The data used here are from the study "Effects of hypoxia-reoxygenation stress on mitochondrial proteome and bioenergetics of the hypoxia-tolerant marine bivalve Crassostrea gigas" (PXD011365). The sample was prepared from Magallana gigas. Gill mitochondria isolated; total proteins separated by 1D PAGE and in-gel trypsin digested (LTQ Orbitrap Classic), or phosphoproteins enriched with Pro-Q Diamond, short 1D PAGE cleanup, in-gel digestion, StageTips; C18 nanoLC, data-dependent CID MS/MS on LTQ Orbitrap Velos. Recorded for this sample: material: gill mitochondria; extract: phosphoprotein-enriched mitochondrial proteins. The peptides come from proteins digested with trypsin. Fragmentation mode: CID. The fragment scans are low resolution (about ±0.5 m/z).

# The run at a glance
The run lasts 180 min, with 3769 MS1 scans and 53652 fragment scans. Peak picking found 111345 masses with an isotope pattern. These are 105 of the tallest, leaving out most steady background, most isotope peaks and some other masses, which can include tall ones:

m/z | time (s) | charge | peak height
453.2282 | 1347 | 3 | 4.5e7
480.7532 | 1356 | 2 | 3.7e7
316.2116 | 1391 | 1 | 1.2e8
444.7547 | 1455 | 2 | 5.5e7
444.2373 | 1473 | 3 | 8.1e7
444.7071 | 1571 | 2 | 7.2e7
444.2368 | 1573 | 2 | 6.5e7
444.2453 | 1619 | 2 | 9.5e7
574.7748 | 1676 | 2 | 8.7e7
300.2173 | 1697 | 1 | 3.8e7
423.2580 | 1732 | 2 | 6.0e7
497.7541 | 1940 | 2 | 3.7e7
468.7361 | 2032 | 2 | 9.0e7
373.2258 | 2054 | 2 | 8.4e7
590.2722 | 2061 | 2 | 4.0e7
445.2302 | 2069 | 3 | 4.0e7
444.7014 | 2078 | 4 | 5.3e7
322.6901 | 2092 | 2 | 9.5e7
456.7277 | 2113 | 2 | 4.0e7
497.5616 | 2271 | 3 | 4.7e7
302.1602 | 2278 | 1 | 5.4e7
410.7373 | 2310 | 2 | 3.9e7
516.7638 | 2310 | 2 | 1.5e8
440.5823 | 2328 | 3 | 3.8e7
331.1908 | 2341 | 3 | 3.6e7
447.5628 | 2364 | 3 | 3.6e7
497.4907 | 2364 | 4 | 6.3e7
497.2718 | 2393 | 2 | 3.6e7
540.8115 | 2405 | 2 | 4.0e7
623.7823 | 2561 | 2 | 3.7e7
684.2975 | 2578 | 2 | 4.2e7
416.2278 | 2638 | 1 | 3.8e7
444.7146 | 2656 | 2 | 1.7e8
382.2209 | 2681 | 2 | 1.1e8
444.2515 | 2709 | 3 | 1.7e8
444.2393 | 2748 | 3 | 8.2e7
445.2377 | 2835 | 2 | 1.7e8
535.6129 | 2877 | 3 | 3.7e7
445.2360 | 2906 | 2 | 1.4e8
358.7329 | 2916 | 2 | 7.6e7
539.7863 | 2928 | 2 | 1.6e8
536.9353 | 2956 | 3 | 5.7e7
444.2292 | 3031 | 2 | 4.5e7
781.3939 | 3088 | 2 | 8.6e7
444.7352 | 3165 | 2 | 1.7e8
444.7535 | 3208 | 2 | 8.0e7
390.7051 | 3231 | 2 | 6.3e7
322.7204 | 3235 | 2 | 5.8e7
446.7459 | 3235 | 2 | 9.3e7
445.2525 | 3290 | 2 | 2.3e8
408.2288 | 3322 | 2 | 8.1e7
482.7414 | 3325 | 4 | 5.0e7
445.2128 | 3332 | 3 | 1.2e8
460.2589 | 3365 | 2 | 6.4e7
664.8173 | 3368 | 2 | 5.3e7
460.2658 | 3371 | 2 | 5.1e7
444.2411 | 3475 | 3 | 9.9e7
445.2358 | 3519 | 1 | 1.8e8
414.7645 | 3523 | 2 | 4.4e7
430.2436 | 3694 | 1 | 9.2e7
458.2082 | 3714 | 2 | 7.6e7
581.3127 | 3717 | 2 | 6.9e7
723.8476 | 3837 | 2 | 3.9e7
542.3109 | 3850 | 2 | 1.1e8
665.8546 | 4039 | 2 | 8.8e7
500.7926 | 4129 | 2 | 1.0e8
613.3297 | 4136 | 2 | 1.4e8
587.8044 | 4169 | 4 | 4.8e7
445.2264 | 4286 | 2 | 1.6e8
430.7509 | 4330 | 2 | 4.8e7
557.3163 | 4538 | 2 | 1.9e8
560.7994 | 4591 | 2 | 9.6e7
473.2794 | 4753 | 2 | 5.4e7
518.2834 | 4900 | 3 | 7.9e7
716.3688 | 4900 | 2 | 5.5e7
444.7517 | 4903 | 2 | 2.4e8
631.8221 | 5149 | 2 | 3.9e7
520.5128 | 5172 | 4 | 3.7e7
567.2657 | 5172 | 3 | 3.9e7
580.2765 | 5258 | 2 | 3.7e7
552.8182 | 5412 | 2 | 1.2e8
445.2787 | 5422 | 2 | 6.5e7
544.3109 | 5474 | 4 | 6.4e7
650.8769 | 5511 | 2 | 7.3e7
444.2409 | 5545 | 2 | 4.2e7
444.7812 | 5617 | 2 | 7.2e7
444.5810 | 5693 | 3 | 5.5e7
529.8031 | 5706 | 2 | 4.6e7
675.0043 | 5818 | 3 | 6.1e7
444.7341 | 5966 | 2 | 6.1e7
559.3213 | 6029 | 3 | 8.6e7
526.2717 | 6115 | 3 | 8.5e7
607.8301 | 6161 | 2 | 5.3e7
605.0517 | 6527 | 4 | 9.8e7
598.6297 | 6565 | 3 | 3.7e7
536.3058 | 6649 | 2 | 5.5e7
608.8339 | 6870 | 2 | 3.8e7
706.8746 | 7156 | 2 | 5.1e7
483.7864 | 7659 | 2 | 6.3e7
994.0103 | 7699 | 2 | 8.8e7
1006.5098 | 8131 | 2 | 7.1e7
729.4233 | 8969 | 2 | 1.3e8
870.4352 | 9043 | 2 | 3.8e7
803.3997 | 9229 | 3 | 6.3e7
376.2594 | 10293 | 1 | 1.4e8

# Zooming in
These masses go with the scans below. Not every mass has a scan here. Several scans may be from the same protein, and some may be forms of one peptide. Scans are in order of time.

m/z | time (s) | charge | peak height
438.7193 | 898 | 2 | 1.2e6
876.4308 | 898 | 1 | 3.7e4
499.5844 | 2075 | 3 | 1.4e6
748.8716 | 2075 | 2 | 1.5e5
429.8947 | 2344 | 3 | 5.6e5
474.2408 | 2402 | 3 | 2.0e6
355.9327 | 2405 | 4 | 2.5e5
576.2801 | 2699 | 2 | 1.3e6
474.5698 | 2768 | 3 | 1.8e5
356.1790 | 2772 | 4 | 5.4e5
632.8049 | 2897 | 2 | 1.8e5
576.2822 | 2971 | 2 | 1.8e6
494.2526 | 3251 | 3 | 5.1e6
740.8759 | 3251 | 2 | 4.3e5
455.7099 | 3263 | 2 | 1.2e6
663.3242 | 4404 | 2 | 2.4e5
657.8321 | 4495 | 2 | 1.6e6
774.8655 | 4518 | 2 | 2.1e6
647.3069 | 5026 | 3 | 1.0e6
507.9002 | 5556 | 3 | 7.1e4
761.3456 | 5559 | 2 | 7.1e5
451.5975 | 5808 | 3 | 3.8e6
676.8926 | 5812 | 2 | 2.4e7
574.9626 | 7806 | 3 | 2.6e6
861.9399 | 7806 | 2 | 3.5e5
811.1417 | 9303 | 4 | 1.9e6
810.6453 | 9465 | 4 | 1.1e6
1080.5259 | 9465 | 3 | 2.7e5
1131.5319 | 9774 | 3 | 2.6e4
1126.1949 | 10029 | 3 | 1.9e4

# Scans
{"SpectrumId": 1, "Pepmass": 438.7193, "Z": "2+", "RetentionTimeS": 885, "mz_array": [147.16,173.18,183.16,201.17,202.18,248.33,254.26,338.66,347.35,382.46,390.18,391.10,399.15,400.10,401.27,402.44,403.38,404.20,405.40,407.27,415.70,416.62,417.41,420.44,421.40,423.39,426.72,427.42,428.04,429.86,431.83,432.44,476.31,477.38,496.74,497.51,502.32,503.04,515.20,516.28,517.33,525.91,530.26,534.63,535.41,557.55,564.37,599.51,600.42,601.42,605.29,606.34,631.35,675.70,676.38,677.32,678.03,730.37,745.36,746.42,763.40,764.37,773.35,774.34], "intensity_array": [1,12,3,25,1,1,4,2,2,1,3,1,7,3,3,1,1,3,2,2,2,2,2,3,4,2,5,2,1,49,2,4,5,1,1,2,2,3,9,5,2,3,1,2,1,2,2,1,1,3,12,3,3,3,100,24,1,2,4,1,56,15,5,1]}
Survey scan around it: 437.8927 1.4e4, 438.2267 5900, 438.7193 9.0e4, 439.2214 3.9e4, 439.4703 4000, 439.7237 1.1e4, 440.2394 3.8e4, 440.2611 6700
What each peak is:
a2	173.18
b2-H2O	183.16
b2	201.17
b3-H2O	254.26
y6++	338.66
y3	347.35
b4	401.27
prec-H2O++	429.86
y4	476.31
y4 13C	477.38
b6	601.42
y5	605.29
y5 13C	606.34
y6	676.38
y6 13C	677.32
b7	730.37
y7-H2O	745.36
y7	763.40
y7 13C	764.37
Suggested sequence: ISAEEAEK
Assignment confidence: high, 99%
Protein: Enoyl-CoA hydratase, mitochondrial (A0A8W8ICD2, Magallana gigas)

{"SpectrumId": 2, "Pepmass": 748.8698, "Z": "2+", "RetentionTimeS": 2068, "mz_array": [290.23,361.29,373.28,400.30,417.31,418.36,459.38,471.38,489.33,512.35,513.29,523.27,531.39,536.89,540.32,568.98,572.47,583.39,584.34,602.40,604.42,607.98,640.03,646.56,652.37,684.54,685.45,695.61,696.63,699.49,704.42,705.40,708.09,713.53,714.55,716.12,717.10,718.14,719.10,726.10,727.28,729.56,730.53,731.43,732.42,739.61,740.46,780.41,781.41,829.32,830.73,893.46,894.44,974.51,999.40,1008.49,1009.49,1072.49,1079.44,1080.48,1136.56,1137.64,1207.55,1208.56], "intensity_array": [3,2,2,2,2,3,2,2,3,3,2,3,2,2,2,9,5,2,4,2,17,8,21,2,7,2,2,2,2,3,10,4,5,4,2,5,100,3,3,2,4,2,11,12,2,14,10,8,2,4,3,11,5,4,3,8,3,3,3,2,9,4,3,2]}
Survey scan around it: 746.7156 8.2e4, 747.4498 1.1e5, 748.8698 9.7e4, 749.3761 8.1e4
What each peak is:
b3	290.23
b5	418.36
b6-H2O	471.38
b6	489.33
y4	523.27
y10++	568.98
y11++ or b7	604.42
y12++	640.03
y5	652.37
b8-H2O	699.49
y13-H2O++	704.42
y13++	713.53
prec-H2O++	739.61
y6	780.41
y6 13C	781.41
y7	893.46
y7 13C	894.44
b10	974.51
y8	1008.49
y8 13C	1009.49
y10	1136.56
y10 13C	1137.64
y11	1207.55
y11 13C	1208.56
Suggested sequence: AFAAGADIKEM(+15.99)QTK
Assignment confidence: fairly high, 90%
Protein: Enoyl-CoA hydratase, mitochondrial (A0A8W8ICD2, Magallana gigas)

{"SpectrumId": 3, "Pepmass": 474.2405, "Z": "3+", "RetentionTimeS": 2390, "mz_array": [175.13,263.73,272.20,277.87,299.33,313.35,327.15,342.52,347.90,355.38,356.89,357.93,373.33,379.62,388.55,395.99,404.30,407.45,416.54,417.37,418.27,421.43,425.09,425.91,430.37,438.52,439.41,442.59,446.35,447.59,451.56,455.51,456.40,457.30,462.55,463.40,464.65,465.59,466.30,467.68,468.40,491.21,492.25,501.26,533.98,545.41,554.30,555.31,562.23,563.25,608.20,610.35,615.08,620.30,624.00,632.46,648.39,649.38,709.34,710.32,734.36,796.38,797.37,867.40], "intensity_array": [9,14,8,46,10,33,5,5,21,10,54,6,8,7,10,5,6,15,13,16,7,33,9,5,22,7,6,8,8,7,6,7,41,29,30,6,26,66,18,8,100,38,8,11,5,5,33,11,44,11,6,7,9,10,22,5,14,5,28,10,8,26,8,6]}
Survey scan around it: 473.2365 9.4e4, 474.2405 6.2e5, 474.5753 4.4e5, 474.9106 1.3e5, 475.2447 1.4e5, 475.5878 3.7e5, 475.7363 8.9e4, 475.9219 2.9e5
What each peak is:
y1	175.13
y2-H2O	272.20
b4++	277.87
b5++	313.35
b6-H2O++	347.90
y6++	355.38
b6++	356.89
y3	404.30
b3	417.37
b7-H2O++	421.43
b7++	430.37
b8++	465.59
prec-H2O+++	468.40
y4	491.21
y4 13C	492.25
b4	554.30
b4 13C	555.31
y5	562.23
y5 13C	563.25
b11++ or y11-H2O++	624.00
y6	709.34
y6 13C	710.32
y7	796.38
y7 13C	797.37
y8	867.40
Suggested sequence: RLFHASFASNDR
Assignment confidence: high, 99%
Protein: Enoyl-CoA hydratase, mitochondrial (A0A8W8ICD2, Magallana gigas)

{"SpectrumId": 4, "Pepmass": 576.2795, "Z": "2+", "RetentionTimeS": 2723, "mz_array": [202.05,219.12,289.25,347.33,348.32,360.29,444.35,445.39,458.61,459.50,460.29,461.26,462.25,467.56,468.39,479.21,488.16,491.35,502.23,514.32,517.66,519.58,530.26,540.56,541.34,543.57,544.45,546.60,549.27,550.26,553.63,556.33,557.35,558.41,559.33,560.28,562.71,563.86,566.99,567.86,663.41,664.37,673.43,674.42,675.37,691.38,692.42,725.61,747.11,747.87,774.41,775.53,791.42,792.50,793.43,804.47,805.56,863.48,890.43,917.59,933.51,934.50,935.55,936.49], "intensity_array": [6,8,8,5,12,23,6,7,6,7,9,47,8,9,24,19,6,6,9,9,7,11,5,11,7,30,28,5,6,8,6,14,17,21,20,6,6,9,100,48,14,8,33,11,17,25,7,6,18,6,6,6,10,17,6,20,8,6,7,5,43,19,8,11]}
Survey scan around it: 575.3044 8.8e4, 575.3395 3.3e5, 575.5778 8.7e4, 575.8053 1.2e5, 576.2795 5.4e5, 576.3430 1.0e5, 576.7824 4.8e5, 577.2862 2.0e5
What each peak is:
b2	219.12
y2	289.25
y3	360.29
y4-NH3	444.35
y4	461.26
y4 13C	462.25
y8++	467.56
b4	479.21
a5	550.26
y5-H2O	556.33
y5-NH3	557.35
prec-H2O++	566.99
a6	663.41
y6	673.43
y6 13C	674.42
b6	691.38
b6 13C	692.42
b7-H2O	774.41
b7	792.50
b7 13C	793.43
y7	804.47
y7 13C	805.56
b8	863.48
y8	933.51
y8 13C	934.50
Suggested sequence: AM(+15.99)EMVLTANR
Assignment confidence: high, 99%
Protein: Enoyl-CoA hydratase, mitochondrial (A0A8W8ICD2, Magallana gigas)

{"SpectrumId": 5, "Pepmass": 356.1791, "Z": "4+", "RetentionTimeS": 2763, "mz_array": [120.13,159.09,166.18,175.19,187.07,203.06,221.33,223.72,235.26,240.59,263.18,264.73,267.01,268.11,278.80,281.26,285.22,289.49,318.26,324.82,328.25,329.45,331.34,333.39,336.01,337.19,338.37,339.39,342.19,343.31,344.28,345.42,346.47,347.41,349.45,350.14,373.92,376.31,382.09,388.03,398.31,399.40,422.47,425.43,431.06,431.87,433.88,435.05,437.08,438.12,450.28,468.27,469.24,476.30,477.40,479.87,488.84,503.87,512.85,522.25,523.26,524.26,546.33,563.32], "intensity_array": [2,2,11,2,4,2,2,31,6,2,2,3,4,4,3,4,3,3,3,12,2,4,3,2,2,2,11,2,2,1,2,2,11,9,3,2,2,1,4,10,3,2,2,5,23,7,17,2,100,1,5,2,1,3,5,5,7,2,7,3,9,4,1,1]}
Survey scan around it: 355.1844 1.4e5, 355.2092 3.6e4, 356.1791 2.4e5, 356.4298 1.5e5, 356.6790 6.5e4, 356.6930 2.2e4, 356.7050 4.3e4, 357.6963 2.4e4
What each peak is:
Imm-F	120.13
y2++	166.18
y3++	223.72
y5++	324.82
y2	331.34
b7++ or y10+++	388.03
b3	398.31
b8++ or y11-H2O+++	431.06
y7++	433.88
y11+++	437.08
Suggested sequence: LFHASFASN(+0.98)DRR
Assignment confidence: high, 98%
Protein: Enoyl-CoA hydratase, mitochondrial (A0A8W8ICD2, Magallana gigas)

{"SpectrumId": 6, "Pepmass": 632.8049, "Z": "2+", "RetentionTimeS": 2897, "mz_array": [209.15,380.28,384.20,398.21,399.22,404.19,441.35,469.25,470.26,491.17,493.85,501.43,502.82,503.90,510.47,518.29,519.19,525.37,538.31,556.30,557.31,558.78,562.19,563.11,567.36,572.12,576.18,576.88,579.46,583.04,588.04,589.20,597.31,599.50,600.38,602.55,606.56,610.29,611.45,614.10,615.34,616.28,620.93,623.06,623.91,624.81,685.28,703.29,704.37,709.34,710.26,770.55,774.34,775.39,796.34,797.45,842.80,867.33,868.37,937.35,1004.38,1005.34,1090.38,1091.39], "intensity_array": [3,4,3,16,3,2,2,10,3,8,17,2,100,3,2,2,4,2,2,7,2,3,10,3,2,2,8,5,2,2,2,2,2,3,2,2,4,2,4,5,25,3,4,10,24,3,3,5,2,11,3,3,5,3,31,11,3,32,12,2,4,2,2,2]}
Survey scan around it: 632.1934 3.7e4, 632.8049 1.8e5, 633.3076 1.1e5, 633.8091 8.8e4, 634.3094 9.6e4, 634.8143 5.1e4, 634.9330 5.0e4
Against scan 3, this peptide measures about 156.10 Da lighter. Recurring here: scan 3's y3, y4, y5, y6, y7 and y8. Moved by the same mass: scan 3's b4 to 398.21 (b3 here).
What each peak is:
b3-H2O	380.28
b3	398.21
b3 13C	399.22
y3	404.19
b4	469.25
b4 13C	470.26
y4	491.17
y9-H2O++	493.85
y9++	502.82
b5	556.30
b5 13C	557.31
y5	562.19
y5 13C	563.11
y10++	576.18
prec-H2O++	623.91
b6-H2O	685.28
b6	703.29
b6 13C	704.37
y6	709.34
y6 13C	710.26
b7	774.34
b7 13C	775.39
y7	796.34
y7 13C	797.45
y8	867.33
y8 13C	868.37
y9	1004.38
y9 13C	1005.34
b10	1090.38
Suggested sequence: LFHASFASNDR
Assignment confidence: high, 99%
Protein: Enoyl-CoA hydratase, mitochondrial (A0A8W8ICD2, Magallana gigas)

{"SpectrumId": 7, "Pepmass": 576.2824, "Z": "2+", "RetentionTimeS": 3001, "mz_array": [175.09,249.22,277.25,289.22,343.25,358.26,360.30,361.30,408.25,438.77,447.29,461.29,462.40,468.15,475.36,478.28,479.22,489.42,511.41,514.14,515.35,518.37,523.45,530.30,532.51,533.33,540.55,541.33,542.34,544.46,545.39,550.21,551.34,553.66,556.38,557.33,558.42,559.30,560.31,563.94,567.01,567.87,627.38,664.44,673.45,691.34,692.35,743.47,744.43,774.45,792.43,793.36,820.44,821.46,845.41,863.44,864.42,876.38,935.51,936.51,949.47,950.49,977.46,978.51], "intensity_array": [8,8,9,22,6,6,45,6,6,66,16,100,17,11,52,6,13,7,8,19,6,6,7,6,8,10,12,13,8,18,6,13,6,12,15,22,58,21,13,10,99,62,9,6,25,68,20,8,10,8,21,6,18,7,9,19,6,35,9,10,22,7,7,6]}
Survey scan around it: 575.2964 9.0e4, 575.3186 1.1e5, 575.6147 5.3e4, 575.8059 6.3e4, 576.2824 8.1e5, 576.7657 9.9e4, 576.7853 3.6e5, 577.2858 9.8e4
The same precursor as scan 4, but 5 min later. A modification may sit on another residue here, which would move the fragments between the two sites. Recurring here: that scan's b4, b6, b7, b8, y2, y3, y4 and y6.
What each peak is:
a2 or y1	175.09
y2	289.22
y3-NH3	343.25
y3	360.30
y3 13C	361.30
y4	461.29
y4 13C	462.40
y8++	475.36
b4	479.22
y5-H2O	556.38
y5-NH3	557.33
prec-H2O++	567.01
y6	673.45
b6	691.34
b6 13C	692.35
b7-H2O	774.45
b7	792.43
b7 13C	793.36
y7	820.44
y7 13C	821.46
b8-H2O	845.41
b8	863.44
b8 13C	864.42
y8	949.47
y8 13C	950.49
b9	977.46
Suggested sequence: AMEM(+15.99)VLTANR
Assignment confidence: high, 99%
Protein: Enoyl-CoA hydratase, mitochondrial (A0A8W8ICD2, Magallana gigas)

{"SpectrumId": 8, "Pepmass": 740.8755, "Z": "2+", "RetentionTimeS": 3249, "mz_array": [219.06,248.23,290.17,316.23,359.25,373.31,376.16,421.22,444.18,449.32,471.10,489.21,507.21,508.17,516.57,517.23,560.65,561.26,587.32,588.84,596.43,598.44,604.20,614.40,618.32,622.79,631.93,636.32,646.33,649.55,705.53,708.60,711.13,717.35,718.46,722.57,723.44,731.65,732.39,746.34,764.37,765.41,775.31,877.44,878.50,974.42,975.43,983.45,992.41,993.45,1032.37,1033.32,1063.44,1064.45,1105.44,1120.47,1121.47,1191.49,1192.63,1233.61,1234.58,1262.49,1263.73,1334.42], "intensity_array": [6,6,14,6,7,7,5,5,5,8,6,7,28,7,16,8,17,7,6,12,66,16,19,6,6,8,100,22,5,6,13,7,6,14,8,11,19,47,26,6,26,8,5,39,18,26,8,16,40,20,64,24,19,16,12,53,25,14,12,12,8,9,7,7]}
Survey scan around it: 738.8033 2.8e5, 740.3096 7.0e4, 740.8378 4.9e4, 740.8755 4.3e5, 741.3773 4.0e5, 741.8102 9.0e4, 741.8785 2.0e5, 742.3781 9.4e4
Relative to scan 2, the neutral mass is about 15.99 Da lighter. The peaks in common include that scan's b3 and b10. Moved by the same mass: that scan's y4 to 507.21, y5 to 636.32, y6 to 764.37, y7 to 877.44, y8 to 992.41.
What each peak is:
b2	219.06
y2	248.23
b3	290.17
y3	376.16
b6-H2O	471.10
y4	507.21
y4 13C	508.17
y10++	560.65
y11++	596.43
b7	604.20
y5-H2O	618.32
y12-H2O++	622.79
y12++	631.93
y5	636.32
y13++	705.53
b8	717.35
b8 13C	718.46
prec-H2O++	731.65
y6-H2O	746.34
y6	764.37
y6 13C	765.41
y7	877.44
y7 13C	878.50
b10	974.42
y8	992.41
y8 13C	993.45
y9	1063.44
y9 13C	1064.45
b11	1105.44
y10	1120.47
y10 13C	1121.47
y11	1191.49
y11 13C	1192.63
b12	1233.61
b12 13C	1234.58
y12	1262.49
Suggested sequence: AFAAGADIKEMQTK
Assignment confidence: high, 99%
Protein: Enoyl-CoA hydratase, mitochondrial (A0A8W8ICD2, Magallana gigas)

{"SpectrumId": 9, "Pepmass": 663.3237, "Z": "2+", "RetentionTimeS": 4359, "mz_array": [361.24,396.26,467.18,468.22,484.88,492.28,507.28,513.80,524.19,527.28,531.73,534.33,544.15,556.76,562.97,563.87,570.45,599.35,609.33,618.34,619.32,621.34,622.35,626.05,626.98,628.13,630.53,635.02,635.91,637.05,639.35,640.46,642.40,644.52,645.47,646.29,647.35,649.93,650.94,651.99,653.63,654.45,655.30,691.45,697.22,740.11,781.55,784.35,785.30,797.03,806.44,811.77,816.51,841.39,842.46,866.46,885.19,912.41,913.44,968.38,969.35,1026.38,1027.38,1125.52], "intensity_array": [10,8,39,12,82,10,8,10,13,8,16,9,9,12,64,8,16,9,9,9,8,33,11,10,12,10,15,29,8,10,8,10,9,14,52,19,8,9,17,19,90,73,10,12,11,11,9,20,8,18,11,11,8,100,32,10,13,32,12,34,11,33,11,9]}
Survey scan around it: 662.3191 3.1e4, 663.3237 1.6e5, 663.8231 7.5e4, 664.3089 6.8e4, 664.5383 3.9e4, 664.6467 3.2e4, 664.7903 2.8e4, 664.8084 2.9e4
What each peak is: none made
Suggested sequence: unassigned

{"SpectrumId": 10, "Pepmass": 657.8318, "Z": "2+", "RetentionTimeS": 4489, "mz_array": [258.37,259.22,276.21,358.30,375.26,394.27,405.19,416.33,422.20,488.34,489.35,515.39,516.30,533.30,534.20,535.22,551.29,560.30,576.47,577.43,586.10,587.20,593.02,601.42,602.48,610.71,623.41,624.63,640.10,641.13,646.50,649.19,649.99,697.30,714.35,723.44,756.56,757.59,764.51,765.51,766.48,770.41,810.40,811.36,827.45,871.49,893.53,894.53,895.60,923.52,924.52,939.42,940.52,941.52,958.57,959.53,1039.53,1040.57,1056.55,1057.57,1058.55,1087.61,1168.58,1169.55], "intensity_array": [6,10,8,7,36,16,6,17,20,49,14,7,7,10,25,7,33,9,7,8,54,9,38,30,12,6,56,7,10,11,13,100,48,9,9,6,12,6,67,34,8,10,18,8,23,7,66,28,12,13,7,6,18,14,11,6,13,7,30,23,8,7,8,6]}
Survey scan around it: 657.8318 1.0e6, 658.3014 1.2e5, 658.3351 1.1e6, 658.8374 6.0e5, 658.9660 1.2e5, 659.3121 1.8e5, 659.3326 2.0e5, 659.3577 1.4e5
What each peak is:
b3	259.22
y2	276.21
y3-NH3	358.30
y3	375.26
a4	394.27
b4-NH3	405.19
b4	422.20
y4	488.34
y4 13C	489.35
b5-H2O	533.30
b5-NH3	534.20
b5-NH3 13C	535.22
b5	551.29
y9++	586.10
y5	601.42
y5 13C	602.48
prec-H2O++	649.19
b6-NH3	697.30
b6	714.35
y6	764.51
y6 13C	765.51
b7-NH3	810.40
b7-NH3 13C	811.36
b7	827.45
y7	893.53
y7 13C	894.53
b8-NH3	923.52
b8-NH3 13C	924.52
b8	940.52
b9	1039.53
b9 13C	1040.57
y8	1056.55
y8 13C	1057.57
b10	1168.58
b10 13C	1169.55
Suggested sequence: SGNYEYIIVEK
Assignment confidence: high, 99%
Protein: Enoyl-CoA hydratase, mitochondrial (A0A8W8ICD2, Magallana gigas)

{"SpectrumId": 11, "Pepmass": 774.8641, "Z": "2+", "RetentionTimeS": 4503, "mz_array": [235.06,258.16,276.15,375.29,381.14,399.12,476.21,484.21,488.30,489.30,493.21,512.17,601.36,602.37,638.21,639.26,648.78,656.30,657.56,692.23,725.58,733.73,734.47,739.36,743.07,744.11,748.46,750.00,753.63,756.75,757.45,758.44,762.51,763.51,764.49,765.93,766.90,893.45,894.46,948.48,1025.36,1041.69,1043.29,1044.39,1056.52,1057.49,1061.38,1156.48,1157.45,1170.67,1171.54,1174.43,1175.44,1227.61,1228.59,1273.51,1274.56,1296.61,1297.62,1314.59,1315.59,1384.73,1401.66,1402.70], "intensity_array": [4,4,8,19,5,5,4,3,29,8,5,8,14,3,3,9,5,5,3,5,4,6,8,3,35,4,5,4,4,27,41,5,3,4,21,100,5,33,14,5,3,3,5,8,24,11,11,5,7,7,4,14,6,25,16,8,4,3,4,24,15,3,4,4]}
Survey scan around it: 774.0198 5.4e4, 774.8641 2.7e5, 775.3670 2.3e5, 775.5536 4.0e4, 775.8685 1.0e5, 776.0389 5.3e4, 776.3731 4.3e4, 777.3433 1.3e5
Compared with scan 10, the neutral mass is about 234.06 Da heavier. Recurring here: that scan's y2, y3, y4, y5, y6, y7 and y8. Shifted by that mass: scan 10's b3 to 493.21 (b5 here), b4 to 656.30 (b6 here), b7 to 1061.38 (b9 here), b8 to 1174.43 (b10 here), b9 to 1273.51 (b11 here).
What each peak is:
b2	235.06
y2-H2O	258.16
y2	276.15
y3	375.29
b5-NH3	476.21
y4	488.30
y4 13C	489.30
b5	493.21
y5	601.36
y5 13C	602.37
b6-H2O	638.21
b6-NH3	639.26
b6	656.30
y6	764.49
prec-H2O++	765.93
y7	893.45
y7 13C	894.46
b9-H2O	1043.29
b9-NH3	1044.39
y8	1056.52
y8 13C	1057.49
b9	1061.38
b10-H2O	1156.48
b10-NH3	1157.45
y9	1170.67
y9 13C	1171.54
b10	1174.43
b10 13C	1175.44
y10	1227.61
y10 13C	1228.59
b11	1273.51
b11 13C	1274.56
y11-H2O	1296.61
y11-NH3	1297.62
y11	1314.59
y11 13C	1315.59
y12	1401.66
Suggested sequence: M(+15.99)SSGNYEYIIVEK
Assignment confidence: high, 99%
Protein: Enoyl-CoA hydratase, mitochondrial (A0A8W8ICD2, Magallana gigas)

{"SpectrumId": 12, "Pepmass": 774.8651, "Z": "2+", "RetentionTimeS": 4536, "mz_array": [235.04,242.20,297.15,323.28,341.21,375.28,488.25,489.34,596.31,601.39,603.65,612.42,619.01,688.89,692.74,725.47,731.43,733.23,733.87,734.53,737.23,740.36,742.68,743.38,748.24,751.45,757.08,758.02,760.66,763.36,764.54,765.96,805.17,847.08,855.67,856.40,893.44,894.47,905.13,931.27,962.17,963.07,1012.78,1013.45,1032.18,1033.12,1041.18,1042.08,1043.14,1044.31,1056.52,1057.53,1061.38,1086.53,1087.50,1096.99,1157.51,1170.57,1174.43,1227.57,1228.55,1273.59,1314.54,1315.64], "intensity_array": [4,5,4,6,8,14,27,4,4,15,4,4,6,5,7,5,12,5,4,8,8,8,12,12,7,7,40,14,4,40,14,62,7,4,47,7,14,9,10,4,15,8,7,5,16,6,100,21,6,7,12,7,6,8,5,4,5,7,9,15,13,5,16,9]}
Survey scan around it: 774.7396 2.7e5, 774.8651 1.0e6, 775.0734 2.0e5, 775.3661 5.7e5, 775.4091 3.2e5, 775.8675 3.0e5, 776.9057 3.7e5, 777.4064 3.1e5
Same precursor as scan 11. The peaks in common include that scan's y3, y4, y5, y7, y8, y9, y10 and y11.
What each peak is:
b2	235.04
y3	375.28
y4	488.25
y4 13C	489.34
y5	601.39
prec-H2O++	765.96
y7	893.44
y7 13C	894.47
b8-NH3	931.27
b9-NH3	1044.31
y8	1056.52
y8 13C	1057.53
b9	1061.38
b10-NH3	1157.51
y9	1170.57
b10	1174.43
y10	1227.57
y10 13C	1228.55
b11	1273.59
y11	1314.54
y11 13C	1315.64
Suggested sequence: M(+15.99)SSGNYEYIIVEK
Assignment confidence: high, 99%
Protein: Enoyl-CoA hydratase, mitochondrial (A0A8W8ICD2, Magallana gigas)

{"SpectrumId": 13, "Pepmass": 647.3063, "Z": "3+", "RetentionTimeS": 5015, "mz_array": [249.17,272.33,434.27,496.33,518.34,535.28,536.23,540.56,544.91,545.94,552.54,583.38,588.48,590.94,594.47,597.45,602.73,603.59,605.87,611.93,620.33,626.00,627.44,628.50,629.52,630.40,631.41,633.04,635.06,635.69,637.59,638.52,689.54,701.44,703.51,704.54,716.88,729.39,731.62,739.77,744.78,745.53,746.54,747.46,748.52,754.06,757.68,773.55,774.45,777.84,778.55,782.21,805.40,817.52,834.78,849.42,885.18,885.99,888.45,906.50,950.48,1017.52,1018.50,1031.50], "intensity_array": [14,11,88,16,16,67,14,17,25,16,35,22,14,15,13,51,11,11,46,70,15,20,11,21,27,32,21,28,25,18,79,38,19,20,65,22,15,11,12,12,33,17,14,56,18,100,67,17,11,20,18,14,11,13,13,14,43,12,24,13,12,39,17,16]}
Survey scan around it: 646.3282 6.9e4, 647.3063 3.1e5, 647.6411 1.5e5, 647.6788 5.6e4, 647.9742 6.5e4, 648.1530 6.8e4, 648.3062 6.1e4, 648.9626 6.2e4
What each peak is:
a2	249.17
y4	434.27
y5	535.28
y5 13C	536.23
b10-H2O++	588.48
b10++	597.45
b12++	703.51
y7-H2O	729.39
y7	747.46
y7 13C	748.52
b13++	754.06
b7	849.42
b8	906.50
Suggested sequence: FEKDDDVGC(+71.04)IVLTGSDR
Assignment confidence: fairly high, 90%
Protein: Enoyl-CoA hydratase, mitochondrial (A0A8W8ICD2, Magallana gigas)

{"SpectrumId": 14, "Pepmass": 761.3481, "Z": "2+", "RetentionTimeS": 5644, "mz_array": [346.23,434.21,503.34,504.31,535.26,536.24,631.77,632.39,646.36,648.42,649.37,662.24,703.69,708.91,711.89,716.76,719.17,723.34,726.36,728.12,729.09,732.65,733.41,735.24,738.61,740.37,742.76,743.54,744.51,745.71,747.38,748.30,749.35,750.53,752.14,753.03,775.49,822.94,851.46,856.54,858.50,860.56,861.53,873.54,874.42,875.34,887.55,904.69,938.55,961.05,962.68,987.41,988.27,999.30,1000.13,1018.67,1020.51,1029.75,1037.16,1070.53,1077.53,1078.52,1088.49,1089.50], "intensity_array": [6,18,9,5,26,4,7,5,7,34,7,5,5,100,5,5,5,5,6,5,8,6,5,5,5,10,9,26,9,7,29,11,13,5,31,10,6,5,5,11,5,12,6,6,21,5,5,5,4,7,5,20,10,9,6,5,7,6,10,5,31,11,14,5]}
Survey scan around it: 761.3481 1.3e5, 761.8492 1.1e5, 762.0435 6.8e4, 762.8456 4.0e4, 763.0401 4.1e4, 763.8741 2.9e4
Compared with scan 13, the neutral mass is about 418.22 Da lighter. Recurring here: scan 13's y4, y5 and y7.
What each peak is:
b3	346.23
y4	434.21
y5	535.26
y5 13C	536.24
y12++	646.36
y6	648.42
y6 13C	649.37
b6	662.24
y7	747.38
y7 13C	748.30
prec-H2O++	752.14
y8	860.56
y8 13C	861.53
b8	874.42
b8 13C	875.34
b9	987.41
b9 13C	988.27
y9	1020.51
b10-H2O	1070.53
y10	1077.53
y10 13C	1078.52
b10	1088.49
b10 13C	1089.50
Suggested sequence: DDDVGC(+57.02)IVLTGSDR
Assignment confidence: high, 99%
Protein: Enoyl-CoA hydratase, mitochondrial (A0A8W8ICD2, Magallana gigas)

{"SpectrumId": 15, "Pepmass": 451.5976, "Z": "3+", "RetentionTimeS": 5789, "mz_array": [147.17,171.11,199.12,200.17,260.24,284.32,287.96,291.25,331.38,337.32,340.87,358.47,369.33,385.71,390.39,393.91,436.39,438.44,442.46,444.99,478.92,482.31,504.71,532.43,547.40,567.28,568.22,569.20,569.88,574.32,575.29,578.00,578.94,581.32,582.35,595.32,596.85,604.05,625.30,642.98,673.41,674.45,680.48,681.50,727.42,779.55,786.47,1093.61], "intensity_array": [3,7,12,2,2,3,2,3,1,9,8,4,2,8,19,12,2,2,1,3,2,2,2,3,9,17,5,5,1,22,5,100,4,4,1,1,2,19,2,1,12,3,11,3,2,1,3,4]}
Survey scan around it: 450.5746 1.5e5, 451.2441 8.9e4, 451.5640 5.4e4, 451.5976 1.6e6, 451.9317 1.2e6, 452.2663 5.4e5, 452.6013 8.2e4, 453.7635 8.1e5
What each peak is:
y1	147.17
a2	171.11
b2	199.12
y2	260.24
b6++	284.32
y6++	337.32
b7++	340.87
b8++	390.39
y7++	393.91
b11++	547.40
b6	567.28
b6 13C	568.22
y5	574.32
y5 13C	575.29
y11++	578.00
b12++	604.05
y6	673.41
y6 13C	674.45
b7	680.48
b7 13C	681.50
b8	779.55
y7	786.47
b11	1093.61
Suggested sequence: VVPAAELVNEAIK
Assignment confidence: high, 99%
Protein: Enoyl-CoA hydratase, mitochondrial (A0A8W8ICD2, Magallana gigas)

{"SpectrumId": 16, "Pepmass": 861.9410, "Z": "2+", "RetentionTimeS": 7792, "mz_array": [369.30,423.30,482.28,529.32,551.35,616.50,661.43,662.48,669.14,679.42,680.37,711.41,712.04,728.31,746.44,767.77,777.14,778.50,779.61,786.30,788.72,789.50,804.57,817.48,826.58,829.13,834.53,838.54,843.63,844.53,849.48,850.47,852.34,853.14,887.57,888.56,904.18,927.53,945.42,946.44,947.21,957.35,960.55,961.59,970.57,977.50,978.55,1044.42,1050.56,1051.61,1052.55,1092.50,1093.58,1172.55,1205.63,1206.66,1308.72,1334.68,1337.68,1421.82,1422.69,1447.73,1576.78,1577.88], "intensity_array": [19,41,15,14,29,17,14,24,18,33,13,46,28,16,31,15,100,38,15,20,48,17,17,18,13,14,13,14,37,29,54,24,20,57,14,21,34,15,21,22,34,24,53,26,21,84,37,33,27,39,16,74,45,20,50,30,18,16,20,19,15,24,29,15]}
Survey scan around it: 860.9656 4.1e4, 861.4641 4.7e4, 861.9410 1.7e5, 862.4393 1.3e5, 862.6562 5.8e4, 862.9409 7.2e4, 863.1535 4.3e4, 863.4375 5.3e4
What each peak is:
y3	423.30
y4	551.35
y5-H2O	661.43
y5	679.42
y5 13C	680.37
y12++	711.41
b7-H2O	728.31
b7	746.44
y13++	777.14
y6	778.50
y6 13C	779.61
y7	849.48
y7 13C	850.47
prec-H2O++	853.14
b9-H2O	927.53
b9	945.42
y8-NH3	960.55
y8-NH3 13C	961.59
y8	977.50
y8 13C	978.55
b10	1044.42
y9	1092.50
y9 13C	1093.58
b11	1172.55
y10	1205.63
y10 13C	1206.66
y11	1334.68
y12	1421.82
y12 13C	1422.69
b13	1447.73
b14	1576.78
b14 13C	1577.88
Suggested sequence: GLMSELDQAVQKFEK
Assignment confidence: high, 99%
Protein: Enoyl-CoA hydratase, mitochondrial (A0A8W8ICD2, Magallana gigas)

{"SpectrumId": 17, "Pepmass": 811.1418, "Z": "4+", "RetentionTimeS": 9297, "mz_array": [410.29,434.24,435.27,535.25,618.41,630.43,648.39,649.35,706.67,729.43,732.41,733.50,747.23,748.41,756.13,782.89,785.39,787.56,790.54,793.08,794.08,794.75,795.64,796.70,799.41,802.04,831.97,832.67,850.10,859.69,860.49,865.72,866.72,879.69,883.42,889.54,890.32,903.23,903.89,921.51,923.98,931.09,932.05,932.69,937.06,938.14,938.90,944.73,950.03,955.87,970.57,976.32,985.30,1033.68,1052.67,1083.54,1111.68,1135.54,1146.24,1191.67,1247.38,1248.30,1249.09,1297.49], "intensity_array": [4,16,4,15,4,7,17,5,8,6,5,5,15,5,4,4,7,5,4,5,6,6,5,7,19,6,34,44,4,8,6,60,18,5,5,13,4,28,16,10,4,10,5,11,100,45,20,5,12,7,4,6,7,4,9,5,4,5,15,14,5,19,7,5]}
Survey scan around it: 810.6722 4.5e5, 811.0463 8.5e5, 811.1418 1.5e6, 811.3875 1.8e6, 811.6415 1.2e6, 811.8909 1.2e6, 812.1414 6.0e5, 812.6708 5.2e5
Against scan 14, the neutral mass is about 1719.86 Da heavier. Shared peaks include that scan's y4, y5, y6 and y7.
What each peak is:
y4	434.24
y4 13C	435.27
y5	535.25
y6	648.39
y6 13C	649.35
y7-H2O	729.43
b13++	732.41
y7	747.23
y7 13C	748.41
b22+++	832.67
b23+++ or y23+++	865.72
b24+++	903.23
b25+++	937.06
b18++	1033.68
b20++	1111.68
b21++	1191.67
b22++	1248.30
Suggested sequence: GLM(+15.99)SELDQAVQKFEKDDDVGC(+57.02)IVLTGSDR
Assignment confidence: fairly high, 90%
Protein: Enoyl-CoA hydratase, mitochondrial (A0A8W8ICD2, Magallana gigas)

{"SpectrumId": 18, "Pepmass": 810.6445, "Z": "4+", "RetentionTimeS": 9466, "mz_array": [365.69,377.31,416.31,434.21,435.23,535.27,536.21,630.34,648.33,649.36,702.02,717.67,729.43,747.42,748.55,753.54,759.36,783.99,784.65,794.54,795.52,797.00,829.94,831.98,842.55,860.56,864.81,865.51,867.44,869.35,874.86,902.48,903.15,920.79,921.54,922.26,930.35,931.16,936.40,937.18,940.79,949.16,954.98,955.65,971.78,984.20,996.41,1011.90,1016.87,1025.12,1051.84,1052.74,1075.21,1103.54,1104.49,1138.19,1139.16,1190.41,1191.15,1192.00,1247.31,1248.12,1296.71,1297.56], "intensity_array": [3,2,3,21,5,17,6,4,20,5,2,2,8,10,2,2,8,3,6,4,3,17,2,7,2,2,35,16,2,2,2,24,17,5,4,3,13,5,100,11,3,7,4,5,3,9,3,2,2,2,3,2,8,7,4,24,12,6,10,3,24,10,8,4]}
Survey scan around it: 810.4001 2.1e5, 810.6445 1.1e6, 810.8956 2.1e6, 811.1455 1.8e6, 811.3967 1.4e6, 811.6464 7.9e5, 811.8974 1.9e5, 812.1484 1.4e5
What each peak is:
y3	377.31
y4	434.21
y4 13C	435.23
y5	535.27
y5 13C	536.21
y6-H2O	630.34
y6	648.33
y6 13C	649.36
y7-H2O	729.43
y7	747.42
y7 13C	748.55
y8-H2O	842.55
y8	860.56
b23+++ or y23-H2O+++	864.81
b25+++	936.40
b27+++	984.20
b19++	1075.21
b20++	1103.54
b22++	1247.31
Suggested sequence: GLMSELDQAVQKFEKDDDVGC(+71.04)IVLTGSDR
Assignment confidence: very low, 30%
Protein: Enoyl-CoA hydratase, mitochondrial (A0A8W8ICD2, Magallana gigas), if the peptide is right

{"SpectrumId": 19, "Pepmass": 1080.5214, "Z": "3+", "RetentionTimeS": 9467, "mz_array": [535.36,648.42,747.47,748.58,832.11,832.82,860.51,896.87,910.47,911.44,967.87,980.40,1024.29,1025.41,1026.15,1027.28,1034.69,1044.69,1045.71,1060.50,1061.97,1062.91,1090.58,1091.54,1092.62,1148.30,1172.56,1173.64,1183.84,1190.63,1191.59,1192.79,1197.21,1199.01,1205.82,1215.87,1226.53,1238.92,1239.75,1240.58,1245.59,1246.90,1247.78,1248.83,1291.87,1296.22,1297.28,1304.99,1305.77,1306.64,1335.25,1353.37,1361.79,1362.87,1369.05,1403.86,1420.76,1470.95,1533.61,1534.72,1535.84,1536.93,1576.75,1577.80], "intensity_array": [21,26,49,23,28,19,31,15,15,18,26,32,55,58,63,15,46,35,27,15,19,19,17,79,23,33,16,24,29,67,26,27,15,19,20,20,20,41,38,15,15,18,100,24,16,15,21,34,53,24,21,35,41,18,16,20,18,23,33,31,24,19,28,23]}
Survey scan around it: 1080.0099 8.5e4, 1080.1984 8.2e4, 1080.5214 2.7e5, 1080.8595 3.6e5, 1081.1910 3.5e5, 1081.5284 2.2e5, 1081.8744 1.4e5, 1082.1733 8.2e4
Compared with scan 13, this peptide measures about 1299.65 Da heavier. The peaks in common include that scan's y5 and y7. Moved by the same mass, divided by the ion's charge: scan 13's b12++ to 1353.37 (b24++ here), b13++ to 1403.86 (b25++ here).
What each peak is:
y5	535.36
y6	648.42
y7	747.47
y7 13C	748.58
y8	860.51
b16++	910.47
b17++	967.87
y26+++	980.40
y27+++	1024.29
b18++	1025.41
y9 or y18++	1034.69
b10	1044.69
b10 13C	1045.71
y10	1091.54
y10 13C	1092.62
y20++	1148.30
b11	1172.56
y11-NH3	1173.64
y21++	1183.84
y11	1190.63
y11 13C	1191.59
y22++	1247.78
y23++	1304.99
y12	1305.77
y12 13C	1306.64
b24++	1353.37
y24++	1361.79
b25++	1403.86
y13	1420.76
b28++	1533.61
b14	1576.75
b14 13C	1577.80
Suggested sequence: GLMSELDQAVQKFEKDDDVGC(+71.04)IVLTGSDR
Assignment confidence: medium, 70%
Protein: Enoyl-CoA hydratase, mitochondrial (A0A8W8ICD2, Magallana gigas), if the peptide is right

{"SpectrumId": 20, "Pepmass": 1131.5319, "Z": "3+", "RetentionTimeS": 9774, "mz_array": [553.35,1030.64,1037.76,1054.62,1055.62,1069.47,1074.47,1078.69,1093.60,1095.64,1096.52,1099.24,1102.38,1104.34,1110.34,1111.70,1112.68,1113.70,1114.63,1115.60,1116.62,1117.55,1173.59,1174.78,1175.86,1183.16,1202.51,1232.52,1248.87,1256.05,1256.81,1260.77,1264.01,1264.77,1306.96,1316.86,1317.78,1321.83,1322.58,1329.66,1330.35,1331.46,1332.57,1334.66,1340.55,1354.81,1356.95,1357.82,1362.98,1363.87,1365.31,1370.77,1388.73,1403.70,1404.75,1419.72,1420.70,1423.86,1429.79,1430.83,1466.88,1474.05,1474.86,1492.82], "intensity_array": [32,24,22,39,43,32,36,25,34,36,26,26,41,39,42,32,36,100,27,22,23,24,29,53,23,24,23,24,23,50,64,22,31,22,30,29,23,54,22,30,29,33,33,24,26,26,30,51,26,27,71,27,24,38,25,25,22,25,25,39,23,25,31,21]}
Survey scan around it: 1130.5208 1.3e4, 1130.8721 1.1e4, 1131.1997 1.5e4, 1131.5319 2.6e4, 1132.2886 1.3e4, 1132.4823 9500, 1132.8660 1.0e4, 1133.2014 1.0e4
What each peak is:
y5	553.35
y9	1054.62
b22++	1095.64
b25++	1306.96
y11	1332.57
y12	1403.70
y12 13C	1404.75
b27++	1419.72
Suggested sequence: C(+57.02)SKPVIAAVNGFALGGGC(+57.02)EVAMM(+15.99)C(+57.02)DIIYAGDK picked at isotope +2
Assignment confidence: medium, 65%
Alternative assignments: C(+57.02)SKPVIAAVNGFALGGGC(+57.02)EVAM(+15.99)MC(+57.02)DIIYAGDK picked at isotope +2, very low, 15%; C(+57.02)SKPVIAAVN(+0.98)GFALGGGC(+57.02)EVAMM(+15.99)C(+57.02)DIIYAGDK picked at isotope +1, very low, 10%
Protein: Enoyl-CoA hydratase, mitochondrial (A0A8W8ICD2, Magallana gigas)

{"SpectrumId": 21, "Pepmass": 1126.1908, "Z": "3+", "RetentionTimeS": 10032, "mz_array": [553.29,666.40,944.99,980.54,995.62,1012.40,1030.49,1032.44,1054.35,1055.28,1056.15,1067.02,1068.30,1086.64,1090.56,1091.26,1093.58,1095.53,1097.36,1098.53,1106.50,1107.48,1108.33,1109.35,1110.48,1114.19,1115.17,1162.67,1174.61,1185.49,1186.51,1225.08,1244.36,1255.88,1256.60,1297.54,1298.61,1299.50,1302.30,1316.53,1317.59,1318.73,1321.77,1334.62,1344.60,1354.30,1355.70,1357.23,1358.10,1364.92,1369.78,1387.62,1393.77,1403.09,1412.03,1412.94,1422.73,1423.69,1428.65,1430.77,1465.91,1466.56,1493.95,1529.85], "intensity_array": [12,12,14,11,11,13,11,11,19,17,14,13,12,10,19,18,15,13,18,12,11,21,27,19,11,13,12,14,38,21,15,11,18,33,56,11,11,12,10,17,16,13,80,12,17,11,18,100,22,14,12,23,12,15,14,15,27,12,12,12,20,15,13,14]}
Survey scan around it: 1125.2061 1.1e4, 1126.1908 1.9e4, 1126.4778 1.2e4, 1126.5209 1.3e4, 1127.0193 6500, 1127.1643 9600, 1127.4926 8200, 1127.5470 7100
What each peak is:
y5	553.29
y6	666.40
y19++ or b21++	1030.49
y9	1054.35
y10	1185.49
y10 13C	1186.51
y11 or b13	1316.53
b26++	1355.70
y12	1387.62
y27++ or b27-H2O++	1403.09
b27++	1412.03
b28++	1493.95
Suggested sequence: C(+57.02)SKPVIAAVN(+0.98)GFALGGGC(+57.02)EVAMMC(+57.02)DIIYAGDK picked at isotope +1
Assignment confidence: medium, 75%
Alternative assignments: C(+57.02)SKPVIAAVNGFALGGGC(+57.02)EVAMMC(+57.02)DIIYAGDK picked at isotope +2, very low, 15%
Either deamidation, or the instrument picked a heavier isotope.
Protein: Enoyl-CoA hydratase, mitochondrial (A0A8W8ICD2, Magallana gigas)

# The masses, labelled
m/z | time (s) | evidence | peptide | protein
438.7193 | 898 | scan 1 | ISAEEAEK | Enoyl-CoA hydratase, mitochondrial (A0A8W8ICD2)
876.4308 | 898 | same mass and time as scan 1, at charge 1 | ISAEEAEK | Enoyl-CoA hydratase, mitochondrial (A0A8W8ICD2)
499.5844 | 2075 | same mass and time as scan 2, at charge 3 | AFAAGADIKEM(+15.99)QTK | Enoyl-CoA hydratase, mitochondrial (A0A8W8ICD2)
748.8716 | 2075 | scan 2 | AFAAGADIKEM(+15.99)QTK | Enoyl-CoA hydratase, mitochondrial (A0A8W8ICD2)
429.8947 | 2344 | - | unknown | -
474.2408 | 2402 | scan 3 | RLFHASFASNDR | Enoyl-CoA hydratase, mitochondrial (A0A8W8ICD2)
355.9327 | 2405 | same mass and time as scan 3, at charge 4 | RLFHASFASNDR | Enoyl-CoA hydratase, mitochondrial (A0A8W8ICD2)
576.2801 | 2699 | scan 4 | AM(+15.99)EMVLTANR | Enoyl-CoA hydratase, mitochondrial (A0A8W8ICD2)
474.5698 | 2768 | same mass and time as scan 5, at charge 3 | LFHASFASN(+0.98)DRR | Enoyl-CoA hydratase, mitochondrial (A0A8W8ICD2)
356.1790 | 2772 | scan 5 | LFHASFASN(+0.98)DRR | Enoyl-CoA hydratase, mitochondrial (A0A8W8ICD2)
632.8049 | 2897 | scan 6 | LFHASFASNDR | Enoyl-CoA hydratase, mitochondrial (A0A8W8ICD2)
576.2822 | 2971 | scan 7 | AMEM(+15.99)VLTANR | Enoyl-CoA hydratase, mitochondrial (A0A8W8ICD2)
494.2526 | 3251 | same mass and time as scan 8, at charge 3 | AFAAGADIKEMQTK | Enoyl-CoA hydratase, mitochondrial (A0A8W8ICD2)
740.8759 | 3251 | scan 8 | AFAAGADIKEMQTK | Enoyl-CoA hydratase, mitochondrial (A0A8W8ICD2)
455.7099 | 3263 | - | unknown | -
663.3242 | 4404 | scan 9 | unknown | -
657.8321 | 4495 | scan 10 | SGNYEYIIVEK | Enoyl-CoA hydratase, mitochondrial (A0A8W8ICD2)
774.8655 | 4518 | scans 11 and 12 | M(+15.99)SSGNYEYIIVEK | Enoyl-CoA hydratase, mitochondrial (A0A8W8ICD2)
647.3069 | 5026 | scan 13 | FEKDDDVGC(+71.04)IVLTGSDR | Enoyl-CoA hydratase, mitochondrial (A0A8W8ICD2)
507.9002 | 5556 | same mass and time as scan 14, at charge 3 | DDDVGC(+57.02)IVLTGSDR | Enoyl-CoA hydratase, mitochondrial (A0A8W8ICD2)
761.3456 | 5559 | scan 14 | DDDVGC(+57.02)IVLTGSDR | Enoyl-CoA hydratase, mitochondrial (A0A8W8ICD2)
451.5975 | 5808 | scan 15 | VVPAAELVNEAIK | Enoyl-CoA hydratase, mitochondrial (A0A8W8ICD2)
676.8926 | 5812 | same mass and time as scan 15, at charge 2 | VVPAAELVNEAIK | Enoyl-CoA hydratase, mitochondrial (A0A8W8ICD2)
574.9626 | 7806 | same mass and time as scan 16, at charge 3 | GLMSELDQAVQKFEK | Enoyl-CoA hydratase, mitochondrial (A0A8W8ICD2)
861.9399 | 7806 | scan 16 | GLMSELDQAVQKFEK | Enoyl-CoA hydratase, mitochondrial (A0A8W8ICD2)
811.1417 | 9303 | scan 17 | GLM(+15.99)SELDQAVQKFEKDDDVGC(+57.02)IVLTGSDR | Enoyl-CoA hydratase, mitochondrial (A0A8W8ICD2)
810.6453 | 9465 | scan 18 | GLMSELDQAVQKFEKDDDVGC(+71.04)IVLTGSDR (only a guess) | Enoyl-CoA hydratase, mitochondrial (A0A8W8ICD2), if the peptide is right
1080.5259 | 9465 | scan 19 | GLMSELDQAVQKFEKDDDVGC(+71.04)IVLTGSDR (uncertain) | Enoyl-CoA hydratase, mitochondrial (A0A8W8ICD2), if the peptide is right
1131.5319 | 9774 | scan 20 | C(+57.02)SKPVIAAVNGFALGGGC(+57.02)EVAMM(+15.99)C(+57.02)DIIYAGDK picked at isotope +2 (modification uncertain) | Enoyl-CoA hydratase, mitochondrial (A0A8W8ICD2)
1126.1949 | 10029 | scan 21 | C(+57.02)SKPVIAAVN(+0.98)GFALGGGC(+57.02)EVAMMC(+57.02)DIIYAGDK picked at isotope +1 (uncertain) | Enoyl-CoA hydratase, mitochondrial (A0A8W8ICD2)

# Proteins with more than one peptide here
- Scans 1, 2, 3, 4, 5, 6, 7, 8, 10, 11, 12, 13, 14, 15, 16, 17, 20 and 21: 14 peptides of Enoyl-CoA hydratase, mitochondrial (A0A8W8ICD2, Magallana gigas). These scans cover residues 34-46, 70-112, 132-163, 194-211, 218-230 and 267-279 of its 296 residues. Scans 18 and 19 may belong here too.